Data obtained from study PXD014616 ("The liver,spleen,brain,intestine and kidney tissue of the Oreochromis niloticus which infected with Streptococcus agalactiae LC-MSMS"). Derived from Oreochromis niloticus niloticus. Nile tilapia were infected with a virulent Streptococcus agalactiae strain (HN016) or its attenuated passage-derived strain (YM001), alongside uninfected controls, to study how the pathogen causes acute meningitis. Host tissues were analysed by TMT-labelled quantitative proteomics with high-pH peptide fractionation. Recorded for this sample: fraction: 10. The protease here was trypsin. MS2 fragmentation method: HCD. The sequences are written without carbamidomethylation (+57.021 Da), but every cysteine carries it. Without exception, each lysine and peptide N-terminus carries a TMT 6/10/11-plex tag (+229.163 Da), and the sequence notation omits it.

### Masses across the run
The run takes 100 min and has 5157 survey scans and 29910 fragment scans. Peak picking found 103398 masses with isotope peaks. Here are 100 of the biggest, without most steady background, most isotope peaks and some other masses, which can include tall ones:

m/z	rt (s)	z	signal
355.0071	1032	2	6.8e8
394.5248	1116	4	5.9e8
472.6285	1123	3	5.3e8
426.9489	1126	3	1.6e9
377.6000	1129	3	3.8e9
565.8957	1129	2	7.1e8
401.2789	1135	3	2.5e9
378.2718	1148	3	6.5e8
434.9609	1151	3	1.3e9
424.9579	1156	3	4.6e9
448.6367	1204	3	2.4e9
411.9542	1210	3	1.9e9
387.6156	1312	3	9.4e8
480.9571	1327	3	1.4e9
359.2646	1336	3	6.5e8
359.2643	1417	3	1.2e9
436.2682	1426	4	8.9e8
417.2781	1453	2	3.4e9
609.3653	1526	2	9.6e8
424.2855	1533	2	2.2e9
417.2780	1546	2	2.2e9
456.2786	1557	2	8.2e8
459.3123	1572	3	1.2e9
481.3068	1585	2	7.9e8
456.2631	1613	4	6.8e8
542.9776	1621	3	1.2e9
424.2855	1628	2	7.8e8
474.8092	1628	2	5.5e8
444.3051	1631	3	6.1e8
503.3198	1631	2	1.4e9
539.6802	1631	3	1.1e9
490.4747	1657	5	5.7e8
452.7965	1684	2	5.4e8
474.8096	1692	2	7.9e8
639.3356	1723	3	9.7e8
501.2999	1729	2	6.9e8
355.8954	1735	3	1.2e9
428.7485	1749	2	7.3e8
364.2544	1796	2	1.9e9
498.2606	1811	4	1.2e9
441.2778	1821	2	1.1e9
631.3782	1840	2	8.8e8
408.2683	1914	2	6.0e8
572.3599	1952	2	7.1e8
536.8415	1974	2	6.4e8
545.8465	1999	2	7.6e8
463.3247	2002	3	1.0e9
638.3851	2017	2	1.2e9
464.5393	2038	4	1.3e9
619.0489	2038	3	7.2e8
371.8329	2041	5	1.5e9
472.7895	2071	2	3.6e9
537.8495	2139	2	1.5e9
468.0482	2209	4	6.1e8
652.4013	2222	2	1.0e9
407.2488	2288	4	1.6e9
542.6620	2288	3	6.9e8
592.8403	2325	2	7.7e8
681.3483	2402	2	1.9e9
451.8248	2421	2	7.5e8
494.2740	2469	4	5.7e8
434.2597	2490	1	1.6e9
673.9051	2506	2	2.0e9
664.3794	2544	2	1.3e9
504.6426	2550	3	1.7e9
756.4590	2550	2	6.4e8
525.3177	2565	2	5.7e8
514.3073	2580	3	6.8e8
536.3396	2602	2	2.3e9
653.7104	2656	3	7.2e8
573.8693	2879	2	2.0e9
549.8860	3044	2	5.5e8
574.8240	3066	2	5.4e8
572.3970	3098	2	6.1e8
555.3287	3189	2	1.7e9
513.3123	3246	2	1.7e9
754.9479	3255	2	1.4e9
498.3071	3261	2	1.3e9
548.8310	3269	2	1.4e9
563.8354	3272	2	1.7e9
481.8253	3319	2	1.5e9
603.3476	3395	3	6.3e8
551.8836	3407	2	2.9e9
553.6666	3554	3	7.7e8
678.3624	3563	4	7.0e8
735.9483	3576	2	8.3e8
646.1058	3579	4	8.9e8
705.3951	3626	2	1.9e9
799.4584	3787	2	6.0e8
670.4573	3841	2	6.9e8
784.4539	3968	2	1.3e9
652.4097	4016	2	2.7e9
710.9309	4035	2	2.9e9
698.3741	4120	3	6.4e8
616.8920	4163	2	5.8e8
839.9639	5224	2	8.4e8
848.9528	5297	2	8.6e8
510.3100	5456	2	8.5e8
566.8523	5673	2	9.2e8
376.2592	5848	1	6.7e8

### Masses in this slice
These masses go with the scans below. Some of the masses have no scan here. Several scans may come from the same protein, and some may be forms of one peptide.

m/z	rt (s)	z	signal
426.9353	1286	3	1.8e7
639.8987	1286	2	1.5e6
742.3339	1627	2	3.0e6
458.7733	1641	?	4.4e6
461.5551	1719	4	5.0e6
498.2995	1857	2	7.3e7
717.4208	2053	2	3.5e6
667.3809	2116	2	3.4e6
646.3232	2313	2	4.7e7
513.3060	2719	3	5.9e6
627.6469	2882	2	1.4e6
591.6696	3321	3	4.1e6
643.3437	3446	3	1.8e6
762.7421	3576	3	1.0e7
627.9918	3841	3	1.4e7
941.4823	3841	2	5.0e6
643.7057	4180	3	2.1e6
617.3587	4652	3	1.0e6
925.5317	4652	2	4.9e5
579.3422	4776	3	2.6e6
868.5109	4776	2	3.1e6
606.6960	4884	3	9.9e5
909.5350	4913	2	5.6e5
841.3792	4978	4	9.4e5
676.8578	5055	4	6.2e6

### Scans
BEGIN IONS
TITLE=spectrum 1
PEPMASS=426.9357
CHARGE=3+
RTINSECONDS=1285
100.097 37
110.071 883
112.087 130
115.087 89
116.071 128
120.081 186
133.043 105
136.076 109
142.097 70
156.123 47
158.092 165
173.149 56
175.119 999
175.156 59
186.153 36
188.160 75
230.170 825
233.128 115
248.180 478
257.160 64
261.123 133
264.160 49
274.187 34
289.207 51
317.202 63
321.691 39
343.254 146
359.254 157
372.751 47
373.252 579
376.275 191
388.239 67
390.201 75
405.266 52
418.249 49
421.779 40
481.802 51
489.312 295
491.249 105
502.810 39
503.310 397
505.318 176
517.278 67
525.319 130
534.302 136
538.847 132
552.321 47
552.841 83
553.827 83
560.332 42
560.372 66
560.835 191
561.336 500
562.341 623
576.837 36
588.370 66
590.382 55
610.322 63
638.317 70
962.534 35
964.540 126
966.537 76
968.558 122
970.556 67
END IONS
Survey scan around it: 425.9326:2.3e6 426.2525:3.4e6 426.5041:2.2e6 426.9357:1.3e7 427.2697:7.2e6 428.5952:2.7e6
Annotation: 175.12 -> y1+ +R, 274.19 -> y2+ +V, 534.30 -> y4+ +PY, 481.80 -> y6++ +AK, 317.20 -> b1+ +S, 388.24 -> b2+ +A, 373.25 -> b3++ +K, 421.78 -> b4++ +P, 503.31 -> b5++ +Y, 552.84 -> b6++ +V, 158.09 -> y1-NH3+, 257.16 -> y2-NH3+, 517.28 -> y4-NH3+, 289.21 -> a1+, 112.09 -> immonium R-NH3, 136.08 -> immonium Y, 230.17 -> whole tag
Suggested sequence: SAKPYVR
Assignment confidence: 99%
Next best: none in contention
Protein: a variant or close relative of MHC class II beta subunit (H9B8H8)

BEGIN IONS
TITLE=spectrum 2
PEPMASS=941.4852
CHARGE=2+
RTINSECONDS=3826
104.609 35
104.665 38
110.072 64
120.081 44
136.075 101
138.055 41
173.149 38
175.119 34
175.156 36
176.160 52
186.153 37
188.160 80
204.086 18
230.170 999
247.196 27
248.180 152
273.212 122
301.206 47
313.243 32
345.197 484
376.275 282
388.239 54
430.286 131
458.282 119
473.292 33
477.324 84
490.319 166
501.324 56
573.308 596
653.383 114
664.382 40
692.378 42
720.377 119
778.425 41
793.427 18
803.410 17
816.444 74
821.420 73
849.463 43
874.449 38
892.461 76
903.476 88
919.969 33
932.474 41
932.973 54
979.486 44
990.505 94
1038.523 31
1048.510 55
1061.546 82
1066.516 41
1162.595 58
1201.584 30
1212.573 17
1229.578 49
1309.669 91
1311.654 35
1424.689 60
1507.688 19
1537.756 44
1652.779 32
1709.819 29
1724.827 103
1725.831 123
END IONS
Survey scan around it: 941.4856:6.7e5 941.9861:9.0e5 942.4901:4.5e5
Annotation: 376.28 -> y1+ +K, 490.32 -> y2+ +N, 653.38 -> y3+ +Y, 816.44 -> y4+ +Y, 903.48 -> y5+ +S, 990.51 -> y6+ +S, 1061.55 -> y7+ +A, 1162.60 -> y8+ +T, 1309.67 -> y9+ +F, 1424.69 -> y10+ +D, 1537.76 -> y11+ +I, 345.20 -> b1+ +D, 458.28 -> b2+ +I, 573.31 -> b3+ +D, 720.38 -> b4+ +F, 821.42 -> b5+ +T, 892.46 -> b6+ +A, 979.49 -> b7+ +S, 1066.52 -> b8+ +S, 1229.58 -> b9+ +Y, 473.29 -> y2-NH3+, 803.41 -> b5-H2O+, 874.45 -> b6-H2O+, 1048.51 -> b8-H2O+, 430.29 -> a2+, 692.38 -> a4+, 793.43 -> a5+, 1038.52 -> a8+, 932.47 -> prec-H2O++, 932.97 -> prec-NH3++, 120.08 -> immonium F, 136.08 -> immonium Y, 230.17 -> whole tag
Suggested sequence: DIDFTASSYYNK
Assignment confidence: 99%
Next best: none in contention
Protein: MHC class II beta subunit (H9B8H8)

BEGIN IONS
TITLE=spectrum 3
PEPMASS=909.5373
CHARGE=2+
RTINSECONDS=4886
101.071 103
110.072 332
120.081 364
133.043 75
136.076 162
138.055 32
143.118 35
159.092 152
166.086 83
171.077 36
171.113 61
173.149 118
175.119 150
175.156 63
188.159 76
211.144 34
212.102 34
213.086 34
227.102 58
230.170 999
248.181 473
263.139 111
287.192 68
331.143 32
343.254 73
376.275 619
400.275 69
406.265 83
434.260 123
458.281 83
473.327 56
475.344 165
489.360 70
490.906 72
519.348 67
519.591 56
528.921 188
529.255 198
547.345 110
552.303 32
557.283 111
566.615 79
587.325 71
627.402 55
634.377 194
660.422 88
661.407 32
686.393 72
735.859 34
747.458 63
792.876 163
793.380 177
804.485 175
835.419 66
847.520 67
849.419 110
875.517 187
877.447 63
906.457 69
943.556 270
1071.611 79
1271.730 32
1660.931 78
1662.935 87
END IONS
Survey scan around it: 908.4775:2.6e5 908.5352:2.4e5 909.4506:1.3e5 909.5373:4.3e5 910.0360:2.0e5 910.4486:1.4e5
Annotation: 376.28 -> y1+ +K, 475.34 -> y2+ +V, 660.42 -> y5+ +GGA, 943.56 -> y7+ +PW, 1071.61 -> y9+ +GA, 1271.73 -> y11+ +SL, 287.19 -> b1+ +G, 434.26 -> b2+ +F, 547.35 -> b3+ +I, 634.38 -> b4+ +S, 747.46 -> b5+ +L, 804.49 -> b6+ +G, 875.52 -> b7+ +A, 406.27 -> a2+, 519.35 -> a3+, 847.52 -> a7+, 120.08 -> immonium F, 159.09 -> immonium W, 230.17 -> whole tag
Suggested sequence: GFISLGAPWGGAVK
Assignment confidence: 99%
Next best: none in contention
Protein: Phosphatidylcholine-sterol acyltransferase (LCAT, A0A669DUV3)

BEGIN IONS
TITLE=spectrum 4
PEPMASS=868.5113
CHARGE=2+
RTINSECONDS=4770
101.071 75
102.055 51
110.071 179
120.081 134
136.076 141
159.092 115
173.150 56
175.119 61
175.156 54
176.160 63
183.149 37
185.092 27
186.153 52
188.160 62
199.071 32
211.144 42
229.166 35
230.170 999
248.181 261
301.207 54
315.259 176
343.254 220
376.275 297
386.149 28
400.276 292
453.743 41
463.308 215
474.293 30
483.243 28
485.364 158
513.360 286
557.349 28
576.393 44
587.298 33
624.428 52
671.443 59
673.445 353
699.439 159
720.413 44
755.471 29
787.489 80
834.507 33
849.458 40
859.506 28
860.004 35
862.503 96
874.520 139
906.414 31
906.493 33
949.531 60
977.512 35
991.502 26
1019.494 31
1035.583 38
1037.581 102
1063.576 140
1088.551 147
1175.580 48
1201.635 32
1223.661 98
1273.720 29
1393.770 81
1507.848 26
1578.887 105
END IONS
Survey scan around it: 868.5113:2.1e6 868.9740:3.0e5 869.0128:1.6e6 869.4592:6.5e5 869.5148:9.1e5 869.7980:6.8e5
Annotation: 376.28 -> y1+ +K, 463.31 -> y2+ +S, 576.39 -> y3+ +L, 673.45 -> y4+ +P, 787.49 -> y5+ +N, 874.52 -> y6+ +S, 1037.58 -> y7+ +Y, 1223.66 -> y8+ +W, 1393.77 -> y10+ +GI, 343.25 -> b1+ +I, 400.28 -> b2+ +G, 513.36 -> b3+ +I, 699.44 -> b4+ +W, 862.50 -> b5+ +Y, 949.53 -> b6+ +S, 1063.58 -> b7+ +N, 1273.72 -> b9+ +PL, 315.26 -> a1+, 485.36 -> a3+, 671.44 -> a4+, 834.51 -> a5+, 1035.58 -> a7+, 859.51 -> prec-H2O++, 860.00 -> prec-NH3++, 183.15 -> int(PL-CO), 211.14 -> int(PL), 136.08 -> immonium Y, 159.09 -> immonium W, 230.17 -> whole tag
Suggested sequence: IGIWYSNPLSK
Assignment confidence: 99%
Next best: none in contention
Protein: MHC class II beta subunit (H9B8H8)

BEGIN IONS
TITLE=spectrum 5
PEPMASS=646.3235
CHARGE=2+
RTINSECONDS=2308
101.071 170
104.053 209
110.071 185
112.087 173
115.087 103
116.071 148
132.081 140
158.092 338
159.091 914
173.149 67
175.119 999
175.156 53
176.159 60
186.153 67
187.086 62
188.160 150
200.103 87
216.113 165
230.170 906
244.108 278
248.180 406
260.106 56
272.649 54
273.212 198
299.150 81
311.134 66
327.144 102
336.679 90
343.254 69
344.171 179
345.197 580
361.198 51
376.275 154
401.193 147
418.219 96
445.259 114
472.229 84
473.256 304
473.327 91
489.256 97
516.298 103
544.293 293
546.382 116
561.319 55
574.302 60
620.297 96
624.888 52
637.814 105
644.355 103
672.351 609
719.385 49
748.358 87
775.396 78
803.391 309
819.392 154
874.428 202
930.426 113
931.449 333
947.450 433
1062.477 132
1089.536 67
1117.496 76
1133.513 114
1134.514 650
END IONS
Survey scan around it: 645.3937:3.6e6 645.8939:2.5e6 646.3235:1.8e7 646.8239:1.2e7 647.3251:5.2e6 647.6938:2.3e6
Annotation: 175.12 -> y1+ +R, 361.20 -> y2+ +W, 418.22 -> y3+ +G, 489.26 -> y4+ +A, 620.30 -> y5+ +M, 748.36 -> y6+ +Q, 819.39 -> y7+ +A, 947.45 -> y8+ +Q, 345.20 -> b1+ +D, 473.26 -> b2+ +Q, 544.29 -> b3+ +A, 672.35 -> b4+ +Q, 803.39 -> b5+ +M, 874.43 -> b6+ +A, 931.45 -> b7+ +G, 158.09 -> y1-NH3+, 344.17 -> y2-NH3+, 401.19 -> y3-NH3+, 472.23 -> y4-NH3+, 930.43 -> y8-NH3+, 445.26 -> a2+, 516.30 -> a3+, 644.36 -> a4+, 775.40 -> a5+, 637.81 -> prec-NH3++, 200.10 -> int(QA), 216.11 -> int(GW-CO), 244.11 -> int(GW), 260.11 -> int(QM), 101.07 -> immonium Q, 104.05 -> immonium M, 112.09 -> immonium R-NH3, 159.09 -> immonium W, 230.17 -> whole tag
Suggested sequence: DQAQMAGWR
Assignment confidence: 99%
Next best: none in contention
Protein: MHC class II beta subunit (H9B8H8)

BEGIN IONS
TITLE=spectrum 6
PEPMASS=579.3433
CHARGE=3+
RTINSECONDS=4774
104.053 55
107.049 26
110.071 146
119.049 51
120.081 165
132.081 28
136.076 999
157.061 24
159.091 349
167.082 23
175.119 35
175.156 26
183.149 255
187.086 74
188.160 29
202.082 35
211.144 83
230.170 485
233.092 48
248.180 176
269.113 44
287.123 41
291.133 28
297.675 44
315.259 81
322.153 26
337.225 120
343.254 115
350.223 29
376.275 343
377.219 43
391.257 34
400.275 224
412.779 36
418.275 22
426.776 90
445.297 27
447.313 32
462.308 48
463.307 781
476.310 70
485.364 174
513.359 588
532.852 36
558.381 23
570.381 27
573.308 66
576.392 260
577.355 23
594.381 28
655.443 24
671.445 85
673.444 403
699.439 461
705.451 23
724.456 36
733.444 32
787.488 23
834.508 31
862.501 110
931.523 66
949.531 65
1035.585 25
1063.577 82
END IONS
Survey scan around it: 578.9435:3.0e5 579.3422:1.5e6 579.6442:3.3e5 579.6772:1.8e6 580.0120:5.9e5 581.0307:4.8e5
The same neutral mass as scan 4, at another charge and at about the same time. The peaks in common include scan 4's b5+, b6+, b7+, y1+, y2+, y3+, y4+ and y5+.
Annotation: 376.28 -> y1+ +K, 463.31 -> y2+ +S, 576.39 -> y3+ +L, 673.44 -> y4+ +P, 337.23 -> y4++, 787.49 -> y5+ +N, 343.25 -> b1+ +I, 400.28 -> b2+ +G, 513.36 -> b3+ +I, 699.44 -> b4+ +W, 862.50 -> b5+ +Y, 949.53 -> b6+ +S, 1063.58 -> b7+ +N, 445.30 -> y2-H2O+, 558.38 -> y3-H2O+, 931.52 -> b6-H2O+, 315.26 -> a1+, 485.36 -> a3+, 671.45 -> a4+, 834.51 -> a5+, 1035.59 -> a7+, 183.15 -> int(PL-CO), 202.08 -> int(SN), 211.14 -> int(PL), 136.08 -> immonium Y, 159.09 -> immonium W, 230.17 -> whole tag
Suggested sequence: IGIWYSNPLSK
Assignment confidence: 99%
Next best: none in contention
Protein: MHC class II beta subunit (H9B8H8)

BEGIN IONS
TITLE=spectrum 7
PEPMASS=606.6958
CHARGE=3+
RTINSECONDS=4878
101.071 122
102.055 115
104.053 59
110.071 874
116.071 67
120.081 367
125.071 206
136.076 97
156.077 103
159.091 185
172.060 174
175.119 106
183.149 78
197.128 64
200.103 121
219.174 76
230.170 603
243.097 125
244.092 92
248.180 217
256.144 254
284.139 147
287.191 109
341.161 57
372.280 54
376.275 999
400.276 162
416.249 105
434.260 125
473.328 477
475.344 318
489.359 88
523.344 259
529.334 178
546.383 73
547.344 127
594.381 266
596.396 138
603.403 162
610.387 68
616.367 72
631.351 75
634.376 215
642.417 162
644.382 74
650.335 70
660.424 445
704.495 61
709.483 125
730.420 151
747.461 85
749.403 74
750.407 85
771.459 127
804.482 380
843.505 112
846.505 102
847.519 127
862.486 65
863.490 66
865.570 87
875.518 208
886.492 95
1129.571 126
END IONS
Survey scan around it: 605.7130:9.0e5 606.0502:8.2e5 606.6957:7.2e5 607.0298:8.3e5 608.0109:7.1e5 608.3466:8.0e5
The same neutral mass as scan 3, at another charge and at about the same time. Shared peaks include scan 3's b3+, b4+, b5+, b6+, b7+, y1+, y2+ and y5+.
Annotation: 376.28 -> y1+ +K, 475.34 -> y2+ +V, 546.38 -> y3+ +A, 603.40 -> y4+ +G, 660.42 -> y5+ +G, 846.51 -> y6+ +W, 287.19 -> b1+ +G, 434.26 -> b2+ +F, 547.34 -> b3+ +I, 634.38 -> b4+ +S, 747.46 -> b5+ +L, 804.48 -> b6+ +G, 875.52 -> b7+ +A, 416.25 -> b2-H2O+, 529.33 -> b3-H2O+, 616.37 -> b4-H2O+, 847.52 -> a7+, 341.16 -> int(PWG), 120.08 -> immonium F, 159.09 -> immonium W, 230.17 -> whole tag
Suggested sequence: GFISLGAPWGGAVK
Assignment confidence: 99%
Next best: none in contention
Protein: Phosphatidylcholine-sterol acyltransferase (LCAT, A0A669DUV3)

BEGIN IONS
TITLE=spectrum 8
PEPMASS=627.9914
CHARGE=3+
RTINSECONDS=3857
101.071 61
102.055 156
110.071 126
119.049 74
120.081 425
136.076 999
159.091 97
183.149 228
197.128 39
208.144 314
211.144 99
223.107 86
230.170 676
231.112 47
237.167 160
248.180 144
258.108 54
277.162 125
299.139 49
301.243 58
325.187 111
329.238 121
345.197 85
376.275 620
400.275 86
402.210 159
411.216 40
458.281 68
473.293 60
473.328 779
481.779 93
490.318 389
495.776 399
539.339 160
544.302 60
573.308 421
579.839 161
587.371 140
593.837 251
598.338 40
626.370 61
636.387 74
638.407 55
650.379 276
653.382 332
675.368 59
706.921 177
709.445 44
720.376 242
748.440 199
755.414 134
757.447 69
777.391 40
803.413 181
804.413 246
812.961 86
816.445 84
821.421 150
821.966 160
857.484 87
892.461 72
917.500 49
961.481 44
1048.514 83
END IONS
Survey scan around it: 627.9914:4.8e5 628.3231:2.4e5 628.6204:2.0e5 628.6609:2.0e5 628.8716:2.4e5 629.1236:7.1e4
The same neutral mass as scan 2, in a different charge state. Shared peaks include scan 2's b3+, b4+, b5+, b6+, y1+, y2+, y3+ and y4+.
Annotation: 376.28 -> y1+ +K, 490.32 -> y2+ +N, 653.38 -> y3+ +Y, 816.45 -> y4+ +Y, 345.20 -> b1+ +D, 458.28 -> b2+ +I, 573.31 -> b3+ +D, 720.38 -> b4+ +F, 821.42 -> b5+ +T, 892.46 -> b6+ +A, 473.29 -> y2-NH3+, 803.41 -> b5-H2O+, 961.48 -> b7-H2O+, 1048.51 -> b8-H2O+, 120.08 -> immonium F, 136.08 -> immonium Y, 230.17 -> whole tag
Suggested sequence: DIDFTASSYYNK
Assignment confidence: 99%
Next best: none in contention
Protein: MHC class II beta subunit (H9B8H8)

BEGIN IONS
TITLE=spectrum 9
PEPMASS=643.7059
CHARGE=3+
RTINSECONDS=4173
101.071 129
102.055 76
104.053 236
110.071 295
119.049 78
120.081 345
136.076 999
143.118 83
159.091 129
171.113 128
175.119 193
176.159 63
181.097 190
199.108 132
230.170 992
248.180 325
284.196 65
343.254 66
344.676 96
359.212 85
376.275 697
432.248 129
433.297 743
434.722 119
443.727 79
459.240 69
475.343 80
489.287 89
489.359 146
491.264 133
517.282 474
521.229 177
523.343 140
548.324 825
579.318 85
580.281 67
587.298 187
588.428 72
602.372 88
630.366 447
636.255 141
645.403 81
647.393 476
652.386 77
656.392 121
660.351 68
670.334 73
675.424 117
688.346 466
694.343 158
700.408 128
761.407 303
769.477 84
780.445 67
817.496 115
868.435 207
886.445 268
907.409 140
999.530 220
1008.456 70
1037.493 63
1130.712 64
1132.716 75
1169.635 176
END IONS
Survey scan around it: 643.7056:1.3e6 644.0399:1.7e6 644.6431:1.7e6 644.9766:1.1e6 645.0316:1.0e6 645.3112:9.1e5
Annotation: 376.28 -> y1+ +K, 433.30 -> y2+ +G, 548.32 -> y3+ +N[+0.9840], 647.39 -> y4+ +V, 817.50 -> y6+ +GI, 459.24 -> b2+ +DN, 587.30 -> b3+ +Q, 688.35 -> b4+ +T, 886.45 -> b6+ +PT, 999.53 -> b7+ +L, 1169.64 -> b9+ +LG, 630.37 -> y4-NH3+, 670.33 -> b4-H2O+, 868.44 -> b6-H2O+, 660.35 -> a4+, 284.20 -> int(LLG), 101.07 -> immonium Q, 230.17 -> whole tag
Suggested sequence: DNQTPTLLGIVN[+0.9840]GK
Assignment confidence: 99%
Next best: none in contention
Protein: 1-acylglycerol-3-phosphate O-acyltransferase 3 (AGPAT3, I3J9G4)

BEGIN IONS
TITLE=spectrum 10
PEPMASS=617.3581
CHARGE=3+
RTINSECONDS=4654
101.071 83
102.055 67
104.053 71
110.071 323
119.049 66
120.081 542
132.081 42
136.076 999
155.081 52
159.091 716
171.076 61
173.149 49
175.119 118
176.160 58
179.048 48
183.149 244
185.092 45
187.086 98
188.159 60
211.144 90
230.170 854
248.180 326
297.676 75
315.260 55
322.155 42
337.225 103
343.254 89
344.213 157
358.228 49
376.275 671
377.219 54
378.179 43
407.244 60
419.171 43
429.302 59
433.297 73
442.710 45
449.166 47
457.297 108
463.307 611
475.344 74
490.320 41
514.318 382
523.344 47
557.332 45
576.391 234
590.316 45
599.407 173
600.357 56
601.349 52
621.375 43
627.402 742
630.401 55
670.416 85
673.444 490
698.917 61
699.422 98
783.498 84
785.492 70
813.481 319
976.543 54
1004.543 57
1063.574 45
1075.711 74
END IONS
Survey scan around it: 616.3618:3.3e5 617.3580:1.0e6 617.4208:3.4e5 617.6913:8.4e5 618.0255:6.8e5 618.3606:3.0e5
Compared with scan 6, the neutral mass is about 114.04 Da heavier. Shared peaks include that scan's y1+, y2+, y3+, y4+ and y4++. Moved by the same mass: that scan's b1+ to 457.30 (b2+ here), b2+ to 514.32 (b3+ here), b3+ to 627.40 (b4+ here), b4+ to 813.48 (b5+ here), b5+ to 976.54 (b6+ here).
Annotation: 376.28 -> y1+ +K, 463.31 -> y2+ +S, 576.39 -> y3+ +L, 673.44 -> y4+ +P, 337.23 -> y4++, 344.21 -> b1+ +N, 457.30 -> b2+ +I, 514.32 -> b3+ +G, 627.40 -> b4+ +I, 813.48 -> b5+ +W, 976.54 -> b6+ +Y, 1063.57 -> b7+ +S, 429.30 -> a2+, 599.41 -> a4+, 785.49 -> a5+, 183.15 -> int(PL-CO), 211.14 -> int(PL), 136.08 -> immonium Y, 159.09 -> immonium W, 230.17 -> whole tag
Suggested sequence: NIGIWYSNPLSK
Assignment confidence: 99%
Next best: none in contention
Protein: MHC class II beta subunit (H9B8H8)

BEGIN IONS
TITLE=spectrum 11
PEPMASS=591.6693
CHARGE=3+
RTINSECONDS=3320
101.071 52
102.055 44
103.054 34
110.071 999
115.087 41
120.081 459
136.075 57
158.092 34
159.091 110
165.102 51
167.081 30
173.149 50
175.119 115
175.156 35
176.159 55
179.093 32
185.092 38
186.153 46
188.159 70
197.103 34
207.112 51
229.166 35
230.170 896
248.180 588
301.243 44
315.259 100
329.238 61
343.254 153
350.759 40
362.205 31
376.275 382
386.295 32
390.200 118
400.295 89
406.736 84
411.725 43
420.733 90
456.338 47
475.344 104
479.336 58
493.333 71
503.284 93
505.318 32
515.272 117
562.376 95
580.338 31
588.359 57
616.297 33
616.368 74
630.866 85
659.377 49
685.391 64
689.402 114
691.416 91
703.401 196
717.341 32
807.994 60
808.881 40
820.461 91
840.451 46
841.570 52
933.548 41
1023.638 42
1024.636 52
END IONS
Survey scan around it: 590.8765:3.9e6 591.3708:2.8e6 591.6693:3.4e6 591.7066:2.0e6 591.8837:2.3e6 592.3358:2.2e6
Annotation: 376.28 -> y1+ +K, 475.34 -> y2+ +V, 562.38 -> y3+ +S, 691.42 -> y4+ +E, 820.46 -> y5+ +E, 933.55 -> y6+ +L, 343.25 -> b1+ +I, 503.28 -> b2+ +C, 616.37 -> b3+ +I, 703.40 -> b4+ +S, 420.73 -> b5++ +H, 685.39 -> b4-H2O+, 411.73 -> b5-H2O++, 315.26 -> a1+, 102.06 -> immonium E, 110.07 -> immonium H, 230.17 -> whole tag
Suggested sequence: ICISHLEESVK
Assignment confidence: 99%
Next best: none in contention
Protein: Uncharacterized protein (I3KMR0)

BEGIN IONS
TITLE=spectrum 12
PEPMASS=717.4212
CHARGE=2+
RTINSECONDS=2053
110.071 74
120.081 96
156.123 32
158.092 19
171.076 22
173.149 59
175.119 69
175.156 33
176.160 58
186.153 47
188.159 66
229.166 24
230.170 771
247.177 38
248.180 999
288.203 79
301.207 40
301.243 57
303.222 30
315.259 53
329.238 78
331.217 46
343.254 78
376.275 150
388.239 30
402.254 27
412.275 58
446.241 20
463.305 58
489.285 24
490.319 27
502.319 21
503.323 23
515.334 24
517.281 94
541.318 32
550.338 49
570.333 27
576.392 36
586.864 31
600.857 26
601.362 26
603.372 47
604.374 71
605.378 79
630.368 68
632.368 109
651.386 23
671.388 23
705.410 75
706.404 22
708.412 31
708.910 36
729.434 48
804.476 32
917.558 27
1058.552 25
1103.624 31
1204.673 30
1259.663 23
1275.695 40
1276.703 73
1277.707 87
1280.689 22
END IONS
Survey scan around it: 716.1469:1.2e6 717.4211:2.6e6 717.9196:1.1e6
Annotation: 376.28 -> y1+ +K, 490.32 -> y2+ +N, 705.41 -> y4+ +SQ, 804.48 -> y5+ +V, 917.56 -> y6+ +L, 1103.62 -> y8+ +GE, 331.22 -> b1+ +T, 388.24 -> b2+ +G, 517.28 -> b3+ +E, 630.37 -> b4+ +L, 729.43 -> b5+ +V, 303.22 -> a1+, 489.29 -> a3+, 708.41 -> prec-H2O++, 708.91 -> prec-NH3++, 230.17 -> whole tag
Suggested sequence: TGELVSQNK
Assignment confidence: 99%
Next best: none in contention
Protein: Nuclear protein localization protein 4 homolog (NPLOC4, I3KNQ4)

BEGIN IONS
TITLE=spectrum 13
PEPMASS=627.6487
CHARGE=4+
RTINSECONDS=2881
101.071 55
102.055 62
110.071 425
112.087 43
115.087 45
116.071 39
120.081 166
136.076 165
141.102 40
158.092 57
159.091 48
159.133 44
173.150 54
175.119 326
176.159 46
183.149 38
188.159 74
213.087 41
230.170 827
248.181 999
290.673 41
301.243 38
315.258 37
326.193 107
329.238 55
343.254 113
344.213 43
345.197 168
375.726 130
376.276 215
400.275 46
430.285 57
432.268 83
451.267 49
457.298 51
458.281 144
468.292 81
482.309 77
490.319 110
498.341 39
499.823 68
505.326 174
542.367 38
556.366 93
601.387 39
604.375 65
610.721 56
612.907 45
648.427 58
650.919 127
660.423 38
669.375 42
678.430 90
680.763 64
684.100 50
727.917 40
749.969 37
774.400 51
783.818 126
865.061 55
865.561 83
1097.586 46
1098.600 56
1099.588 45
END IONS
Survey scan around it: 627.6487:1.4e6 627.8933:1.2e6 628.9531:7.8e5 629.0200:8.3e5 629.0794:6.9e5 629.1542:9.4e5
Annotation: 175.12 -> y1+ +R, 468.29 -> y4+ +PPV, 678.43 -> y6+ +PI, 650.92 -> y10++, 749.97 -> y12++ +PT, 684.10 -> y15+++ +PPK, 345.20 -> b1+ +D, 458.28 -> b2+ +L, 505.33 -> b5++ +PPK, 604.38 -> b7++ +PT, 610.72 -> b11+++, 680.76 -> b13+++ +PI, 158.09 -> y1-NH3+, 451.27 -> y4-NH3+, 430.29 -> a2+, 556.37 -> int(KPT), 112.09 -> immonium R-NH3, 230.17 -> whole tag
Suggested sequence: DLPPKPTPPAKPIPPVR
Assignment confidence: 75%
Next best: something else - 25%
Protein: Synapsin-1 (syn2b, A0A669BWJ1), if the peptide is right

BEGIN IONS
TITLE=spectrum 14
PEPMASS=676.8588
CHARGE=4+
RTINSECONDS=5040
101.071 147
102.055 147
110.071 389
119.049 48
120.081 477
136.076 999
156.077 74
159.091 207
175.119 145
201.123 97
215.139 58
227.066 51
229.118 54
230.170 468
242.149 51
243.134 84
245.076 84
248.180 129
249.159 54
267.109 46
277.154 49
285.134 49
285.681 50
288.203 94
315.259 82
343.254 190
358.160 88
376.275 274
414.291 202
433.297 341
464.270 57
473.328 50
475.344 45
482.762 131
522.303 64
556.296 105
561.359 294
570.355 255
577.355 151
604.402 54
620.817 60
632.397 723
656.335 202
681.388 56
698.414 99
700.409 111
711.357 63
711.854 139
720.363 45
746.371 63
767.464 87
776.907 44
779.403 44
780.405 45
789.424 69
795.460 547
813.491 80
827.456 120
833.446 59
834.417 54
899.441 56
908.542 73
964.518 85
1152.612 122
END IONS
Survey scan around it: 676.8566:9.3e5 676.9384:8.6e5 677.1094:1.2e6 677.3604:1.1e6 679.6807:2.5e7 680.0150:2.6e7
Annotation: 376.28 -> y1+ +K, 433.30 -> y2+ +G, 570.36 -> y3+ +H, 285.68 -> y3++, 698.41 -> y4+ +Q, 827.46 -> y5+ +E, 964.52 -> y6+ +H, 482.76 -> y6++, 556.30 -> y7++ +F, 620.82 -> y8++ +E, 656.34 -> y9++ +A, 720.36 -> y10++ +Q, 776.91 -> y11++ +L, 834.42 -> y12++ +D, 343.25 -> b1+ +L, 414.29 -> b2+ +A, 561.36 -> b3+ +F, 632.40 -> b4+ +A, 795.46 -> b5+ +Y, 908.54 -> b6+ +L, 1152.61 -> b8+ +ED, 681.39 -> y4-NH3+, 711.36 -> y10-H2O++, 711.85 -> y10-NH3++, 315.26 -> a1+, 604.40 -> a4+, 767.46 -> a5+, 201.12 -> int(DL-CO), 215.14 -> int(LE-CO), 227.07 -> int(ED-H2O), 229.12 -> int(DL), 242.15 -> int(LQ), 243.13 -> int(LE), 245.08 -> int(ED), 249.16 -> int(YL-CO), 267.11 -> int(HE), 277.15 -> int(YL), 285.13 -> int(FH), 358.16 -> int(LED), 101.07 -> immonium Q, 102.06 -> immonium E, 110.07 -> immonium H, 120.08 -> immonium F, 136.08 -> immonium Y, 230.17 -> whole tag
Suggested sequence: LAFAYLEDLQAEFHEQHGK
Assignment confidence: 99%
Next best: none in contention
Protein: SEC22 homolog B, vesicle trafficking protein (SEC22B, I3JAR6)

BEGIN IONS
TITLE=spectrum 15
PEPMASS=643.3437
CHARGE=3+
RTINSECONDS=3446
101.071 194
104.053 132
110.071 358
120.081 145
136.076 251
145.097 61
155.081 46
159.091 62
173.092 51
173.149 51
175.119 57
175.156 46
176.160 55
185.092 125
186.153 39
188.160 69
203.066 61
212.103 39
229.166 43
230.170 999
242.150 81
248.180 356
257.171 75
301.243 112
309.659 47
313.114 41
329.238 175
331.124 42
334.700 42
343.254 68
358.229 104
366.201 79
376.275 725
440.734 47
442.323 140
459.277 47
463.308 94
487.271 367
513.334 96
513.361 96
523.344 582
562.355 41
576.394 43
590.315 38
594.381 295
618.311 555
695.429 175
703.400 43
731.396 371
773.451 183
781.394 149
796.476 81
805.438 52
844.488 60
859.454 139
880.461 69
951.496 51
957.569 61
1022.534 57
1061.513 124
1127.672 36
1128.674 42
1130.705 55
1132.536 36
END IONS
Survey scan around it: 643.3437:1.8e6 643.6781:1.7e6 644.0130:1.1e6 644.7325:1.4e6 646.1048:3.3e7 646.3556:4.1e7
Annotation: 376.28 -> y1+ +K, 523.34 -> y2+ +F, 594.38 -> y3+ +A, 695.43 -> y4+ +T, 796.48 -> y5+ +T, 358.23 -> b1+ +Q, 487.27 -> b2+ +E, 618.31 -> b3+ +M, 731.40 -> b4+ +L, 859.45 -> b5+ +Q, 1061.51 -> b7+ +SD, 459.28 -> a2+, 590.32 -> a3+, 703.40 -> a4+, 145.10 -> int(AT-CO), 155.08 -> int(AT-H2O), 173.09 -> int(AT), 203.07 -> int(SD), 242.15 -> int(LQ), 313.11 -> int(QSD-H2O), 331.12 -> int(QSD), 101.07 -> immonium Q, 104.05 -> immonium M, 120.08 -> immonium F, 230.17 -> whole tag
Suggested sequence: QEMLQSDATTAFK
Assignment confidence: 99%
Next best: none in contention
Protein: PPM-type phosphatase domain-containing protein (LOC100701058, I3JWC1)
Another precursor seems to contribute: VLAPNWK [z=2] - 442.32 -> b2+, 513.36 -> b3+, 562.36 -> y2+, 773.45 -> y4+, 844.49 -> y5+, 957.57 -> y6+

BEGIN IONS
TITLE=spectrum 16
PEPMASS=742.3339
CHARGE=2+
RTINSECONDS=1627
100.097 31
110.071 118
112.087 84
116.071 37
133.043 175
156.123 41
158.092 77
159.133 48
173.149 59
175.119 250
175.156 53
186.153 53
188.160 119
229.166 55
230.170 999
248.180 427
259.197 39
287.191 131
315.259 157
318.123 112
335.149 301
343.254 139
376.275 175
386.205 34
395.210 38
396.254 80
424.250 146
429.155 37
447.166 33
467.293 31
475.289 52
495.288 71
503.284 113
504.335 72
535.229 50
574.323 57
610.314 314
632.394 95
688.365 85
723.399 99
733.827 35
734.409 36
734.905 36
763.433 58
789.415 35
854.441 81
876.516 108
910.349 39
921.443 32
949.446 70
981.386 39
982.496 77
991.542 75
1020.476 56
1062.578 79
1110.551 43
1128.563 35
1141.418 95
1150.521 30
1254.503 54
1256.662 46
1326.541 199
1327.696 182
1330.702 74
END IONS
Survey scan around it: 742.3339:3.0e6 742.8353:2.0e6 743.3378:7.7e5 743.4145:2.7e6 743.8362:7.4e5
Annotation: 175.12 -> y1+ +R, 335.15 -> y2+ +C, 535.23 -> y4+ +AE, 910.35 -> y7+ +NTC, 981.39 -> y8+ +A, 1141.42 -> y9+ +C, 343.25 -> b1+ +L, 503.28 -> b2+ +C, 574.32 -> b3+ +A, 688.37 -> b4+ +N, 789.42 -> b5+ +T, 949.45 -> b6+ +C, 1020.48 -> b7+ +A, 158.09 -> y1-NH3+, 318.12 -> y2-NH3+, 447.17 -> y3-NH3+, 315.26 -> a1+, 475.29 -> a2+, 921.44 -> a6+, 733.83 -> prec-NH3++, 112.09 -> immonium R-NH3, 133.04 -> immonium C(cam), 230.17 -> whole tag
Suggested sequence: LCANTCAECR
Assignment confidence: 99%
Next best: none in contention
Protein: Four and a half LIM domains protein 1 (FHL1, A0A669CJT9)

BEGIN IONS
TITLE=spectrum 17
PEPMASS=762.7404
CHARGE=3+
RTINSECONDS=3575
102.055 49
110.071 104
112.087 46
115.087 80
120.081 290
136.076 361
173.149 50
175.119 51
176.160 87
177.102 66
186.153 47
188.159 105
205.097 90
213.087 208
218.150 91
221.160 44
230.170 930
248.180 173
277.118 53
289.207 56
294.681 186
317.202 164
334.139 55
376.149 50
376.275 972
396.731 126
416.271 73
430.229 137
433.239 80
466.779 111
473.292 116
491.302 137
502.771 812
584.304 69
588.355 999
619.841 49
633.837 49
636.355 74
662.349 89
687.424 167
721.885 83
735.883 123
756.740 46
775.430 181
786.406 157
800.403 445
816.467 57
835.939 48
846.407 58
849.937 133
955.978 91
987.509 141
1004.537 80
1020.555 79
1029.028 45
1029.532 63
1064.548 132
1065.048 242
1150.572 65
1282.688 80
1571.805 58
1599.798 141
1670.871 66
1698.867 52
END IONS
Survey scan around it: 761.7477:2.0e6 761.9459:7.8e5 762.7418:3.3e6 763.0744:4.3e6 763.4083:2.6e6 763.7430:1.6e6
Annotation: 376.28 -> y1+ +K, 491.30 -> y2+ +D, 588.36 -> y3+ +P, 294.68 -> y3++, 687.42 -> y4+ +V, 816.47 -> y5+ +E, 1020.56 -> y7+ +GF, 1282.69 -> y9+ +YV, 317.20 -> b1+ +S, 416.27 -> b2+ +V, 473.29 -> b3+ +G, 636.36 -> b4+ +Y, 396.73 -> b5++ +R, 1004.54 -> b7+ +PD, 502.77 -> b7++, 584.30 -> b8++ +Y, 633.84 -> b9++ +V, 662.35 -> b10++ +G, 735.88 -> b11++ +F, 1599.80 -> b12+ +E, 800.40 -> b12++, 1698.87 -> b13+ +V, 849.94 -> b13++, 955.98 -> b15++ +PD, 775.43 -> b5-NH3+, 987.51 -> b7-NH3+, 1150.57 -> b8-NH3+, 289.21 -> a1+, 1571.81 -> a12+, 1670.87 -> a13+, 756.74 -> prec-H2O+++, 177.10 -> int(GF-CO), 205.10 -> int(GF), 213.09 -> int(PD), 277.12 -> int(FE), 334.14 -> int(GFE), 376.15 -> int(PDY), 102.06 -> immonium E, 112.09 -> immonium R-NH3, 120.08 -> immonium F, 136.08 -> immonium Y, 230.17 -> whole tag
Suggested sequence: SVGYRPDYVGFEVPDK
Assignment confidence: 99%
Next best: none in contention
Protein: Hypoxanthine phosphoribosyltransferase (HPRT1, A0A669C6A3)

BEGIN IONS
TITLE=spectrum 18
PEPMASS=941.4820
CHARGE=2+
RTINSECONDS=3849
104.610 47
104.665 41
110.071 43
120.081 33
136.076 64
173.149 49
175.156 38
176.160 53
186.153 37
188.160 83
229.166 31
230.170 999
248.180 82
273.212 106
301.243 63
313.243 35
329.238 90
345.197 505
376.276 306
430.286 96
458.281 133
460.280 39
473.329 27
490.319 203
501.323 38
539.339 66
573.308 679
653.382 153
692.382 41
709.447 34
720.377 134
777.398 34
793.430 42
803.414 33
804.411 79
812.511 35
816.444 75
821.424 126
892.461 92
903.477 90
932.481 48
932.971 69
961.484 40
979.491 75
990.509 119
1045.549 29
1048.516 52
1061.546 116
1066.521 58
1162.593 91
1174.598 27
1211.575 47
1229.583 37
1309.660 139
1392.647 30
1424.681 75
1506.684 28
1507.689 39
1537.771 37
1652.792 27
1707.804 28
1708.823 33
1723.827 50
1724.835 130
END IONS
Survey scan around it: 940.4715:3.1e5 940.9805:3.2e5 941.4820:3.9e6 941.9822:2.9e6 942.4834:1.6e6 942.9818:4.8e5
Same neutral mass as scan 8, in a different charge state and at about the same time. The peaks in common include scan 8's b3+, b4+, b5+, b6+, y1+, y2+, y3+ and y4+.
Annotation: 376.28 -> y1+ +K, 490.32 -> y2+ +N, 653.38 -> y3+ +Y, 816.44 -> y4+ +Y, 903.48 -> y5+ +S, 990.51 -> y6+ +S, 1061.55 -> y7+ +A, 1162.59 -> y8+ +T, 1309.66 -> y9+ +F, 1424.68 -> y10+ +D, 1537.77 -> y11+ +I, 345.20 -> b1+ +D, 458.28 -> b2+ +I, 573.31 -> b3+ +D, 720.38 -> b4+ +F, 821.42 -> b5+ +T, 892.46 -> b6+ +A, 979.49 -> b7+ +S, 1066.52 -> b8+ +S, 1229.58 -> b9+ +Y, 1392.65 -> b10+ +Y, 1506.68 -> b11+ +N, 803.41 -> b5-H2O+, 961.48 -> b7-H2O+, 1048.52 -> b8-H2O+, 1211.58 -> b9-H2O+, 430.29 -> a2+, 692.38 -> a4+, 793.43 -> a5+, 932.48 -> prec-H2O++, 932.97 -> prec-NH3++, 120.08 -> immonium F, 136.08 -> immonium Y, 230.17 -> whole tag, 1507.69 -> b11+ isotope
Suggested sequence: DIDFTASSYYNK
Assignment confidence: 99%
Next best: none in contention
Protein: MHC class II beta subunit (H9B8H8)

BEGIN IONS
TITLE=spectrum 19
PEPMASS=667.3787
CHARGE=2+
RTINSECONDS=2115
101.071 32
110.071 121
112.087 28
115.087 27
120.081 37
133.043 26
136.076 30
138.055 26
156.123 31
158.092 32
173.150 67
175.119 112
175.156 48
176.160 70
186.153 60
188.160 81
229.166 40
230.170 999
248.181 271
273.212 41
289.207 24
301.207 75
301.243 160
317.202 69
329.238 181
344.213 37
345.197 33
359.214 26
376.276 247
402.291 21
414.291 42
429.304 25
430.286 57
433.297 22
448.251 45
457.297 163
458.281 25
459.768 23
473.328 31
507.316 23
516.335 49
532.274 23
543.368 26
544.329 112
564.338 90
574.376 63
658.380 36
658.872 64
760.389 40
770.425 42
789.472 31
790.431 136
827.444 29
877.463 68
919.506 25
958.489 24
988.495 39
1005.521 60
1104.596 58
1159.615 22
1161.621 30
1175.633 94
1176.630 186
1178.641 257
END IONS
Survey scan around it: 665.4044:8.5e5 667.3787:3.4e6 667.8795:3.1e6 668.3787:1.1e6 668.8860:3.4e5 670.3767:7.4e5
Annotation: 376.28 -> y1+ +K, 507.32 -> y2+ +M, 564.34 -> y3+ +G, 790.43 -> y5+ +PE, 877.46 -> y6+ +S, 1005.52 -> y7+ +Q, 329.24 -> b1+ +V, 457.30 -> b2+ +Q, 544.33 -> b3+ +S, 770.43 -> b5+ +PE, 827.44 -> b6+ +G, 958.49 -> b7+ +M, 988.50 -> y7-NH3+, 301.24 -> a1+, 429.30 -> a2+, 516.34 -> a3+, 658.38 -> prec-H2O++, 658.87 -> prec-NH3++, 101.07 -> immonium Q, 230.17 -> whole tag
Suggested sequence: VQSPEGMK
Assignment confidence: 99%
Next best: none in contention
Protein: Nuclear protein localization protein 4 homolog (NPLOC4, I3KNQ4)

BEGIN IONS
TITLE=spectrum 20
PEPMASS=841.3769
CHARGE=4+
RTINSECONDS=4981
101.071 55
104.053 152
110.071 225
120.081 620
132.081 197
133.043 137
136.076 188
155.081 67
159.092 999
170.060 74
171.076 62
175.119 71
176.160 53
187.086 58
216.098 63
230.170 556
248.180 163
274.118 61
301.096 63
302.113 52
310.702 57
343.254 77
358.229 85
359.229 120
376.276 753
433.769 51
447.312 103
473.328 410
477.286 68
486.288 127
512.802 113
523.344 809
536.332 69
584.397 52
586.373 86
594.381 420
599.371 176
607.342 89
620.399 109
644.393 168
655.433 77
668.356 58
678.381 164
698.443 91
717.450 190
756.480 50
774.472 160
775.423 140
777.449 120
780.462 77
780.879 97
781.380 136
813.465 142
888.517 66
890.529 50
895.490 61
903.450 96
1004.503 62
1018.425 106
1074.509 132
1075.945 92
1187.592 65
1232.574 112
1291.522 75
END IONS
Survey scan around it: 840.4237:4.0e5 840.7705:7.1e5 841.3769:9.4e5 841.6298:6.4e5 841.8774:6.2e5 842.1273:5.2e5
Annotation: none made
Suggested sequence: unassigned
Part of the spectrum fits: LATASDDTCASFFEGPPFK [z=3] - 376.28 -> y1+, 523.34 -> y2+, 586.37 -> b4+, 620.40 -> y3+, 717.45 -> y4+, 774.47 -> y5+, 1004.50 -> b8+

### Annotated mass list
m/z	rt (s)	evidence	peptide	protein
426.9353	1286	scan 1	SAKPYVR	a variant or close relative of MHC class II beta subunit (H9B8H8)
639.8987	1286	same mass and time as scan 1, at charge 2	SAKPYVR	a variant or close relative of MHC class II beta subunit (H9B8H8)
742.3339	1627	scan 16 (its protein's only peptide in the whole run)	LCANTCAECR	FHL1 (rests on one peptide)
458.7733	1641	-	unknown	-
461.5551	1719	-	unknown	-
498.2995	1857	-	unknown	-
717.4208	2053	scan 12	TGELVSQNK	NPLOC4
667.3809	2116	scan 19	VQSPEGMK	NPLOC4
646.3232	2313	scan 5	DQAQMAGWR	MHC class II beta subunit (H9B8H8)
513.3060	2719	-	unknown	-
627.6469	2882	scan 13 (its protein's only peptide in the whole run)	DLPPKPTPPAKPIPPVR (uncertain)	syn2b, if the peptide is right (rests on one peptide)
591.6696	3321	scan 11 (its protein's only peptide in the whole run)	ICISHLEESVK	Uncharacterized protein (I3KMR0) (rests on one peptide)
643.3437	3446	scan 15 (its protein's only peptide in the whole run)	QEMLQSDATTAFK	PPM-type phosphatase domain-containing protein (I3JWC1) (rests on one peptide)
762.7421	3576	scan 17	SVGYRPDYVGFEVPDK	HPRT1
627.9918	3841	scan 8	DIDFTASSYYNK	MHC class II beta subunit (H9B8H8)
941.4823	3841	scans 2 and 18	DIDFTASSYYNK	MHC class II beta subunit (H9B8H8)
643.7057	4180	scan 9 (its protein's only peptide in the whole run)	DNQTPTLLGIVN[+0.9840]GK	AGPAT3 (rests on one peptide)
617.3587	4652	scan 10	NIGIWYSNPLSK	MHC class II beta subunit (H9B8H8)
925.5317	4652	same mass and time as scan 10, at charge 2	NIGIWYSNPLSK	MHC class II beta subunit (H9B8H8)
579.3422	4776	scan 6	IGIWYSNPLSK	MHC class II beta subunit (H9B8H8)
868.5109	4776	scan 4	IGIWYSNPLSK	MHC class II beta subunit (H9B8H8)
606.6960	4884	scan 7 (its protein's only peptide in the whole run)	GFISLGAPWGGAVK	LCAT (rests on one peptide)
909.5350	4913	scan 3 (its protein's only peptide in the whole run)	GFISLGAPWGGAVK	LCAT (rests on one peptide)
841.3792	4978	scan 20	unknown	-
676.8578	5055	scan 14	LAFAYLEDLQAEFHEQHGK	SEC22B

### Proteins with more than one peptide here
- Scans 1, 2, 4, 5, 6, 8, 10 and 18: 5 peptides of MHC class II beta subunit (H9B8H8) or of its close relatives.
- Scans 12 and 19: 2 peptides of Nuclear protein localization protein 4 homolog (NPLOC4, I3KNQ4). These scans cover residues 9-16 and 53-61 of its 624 residues.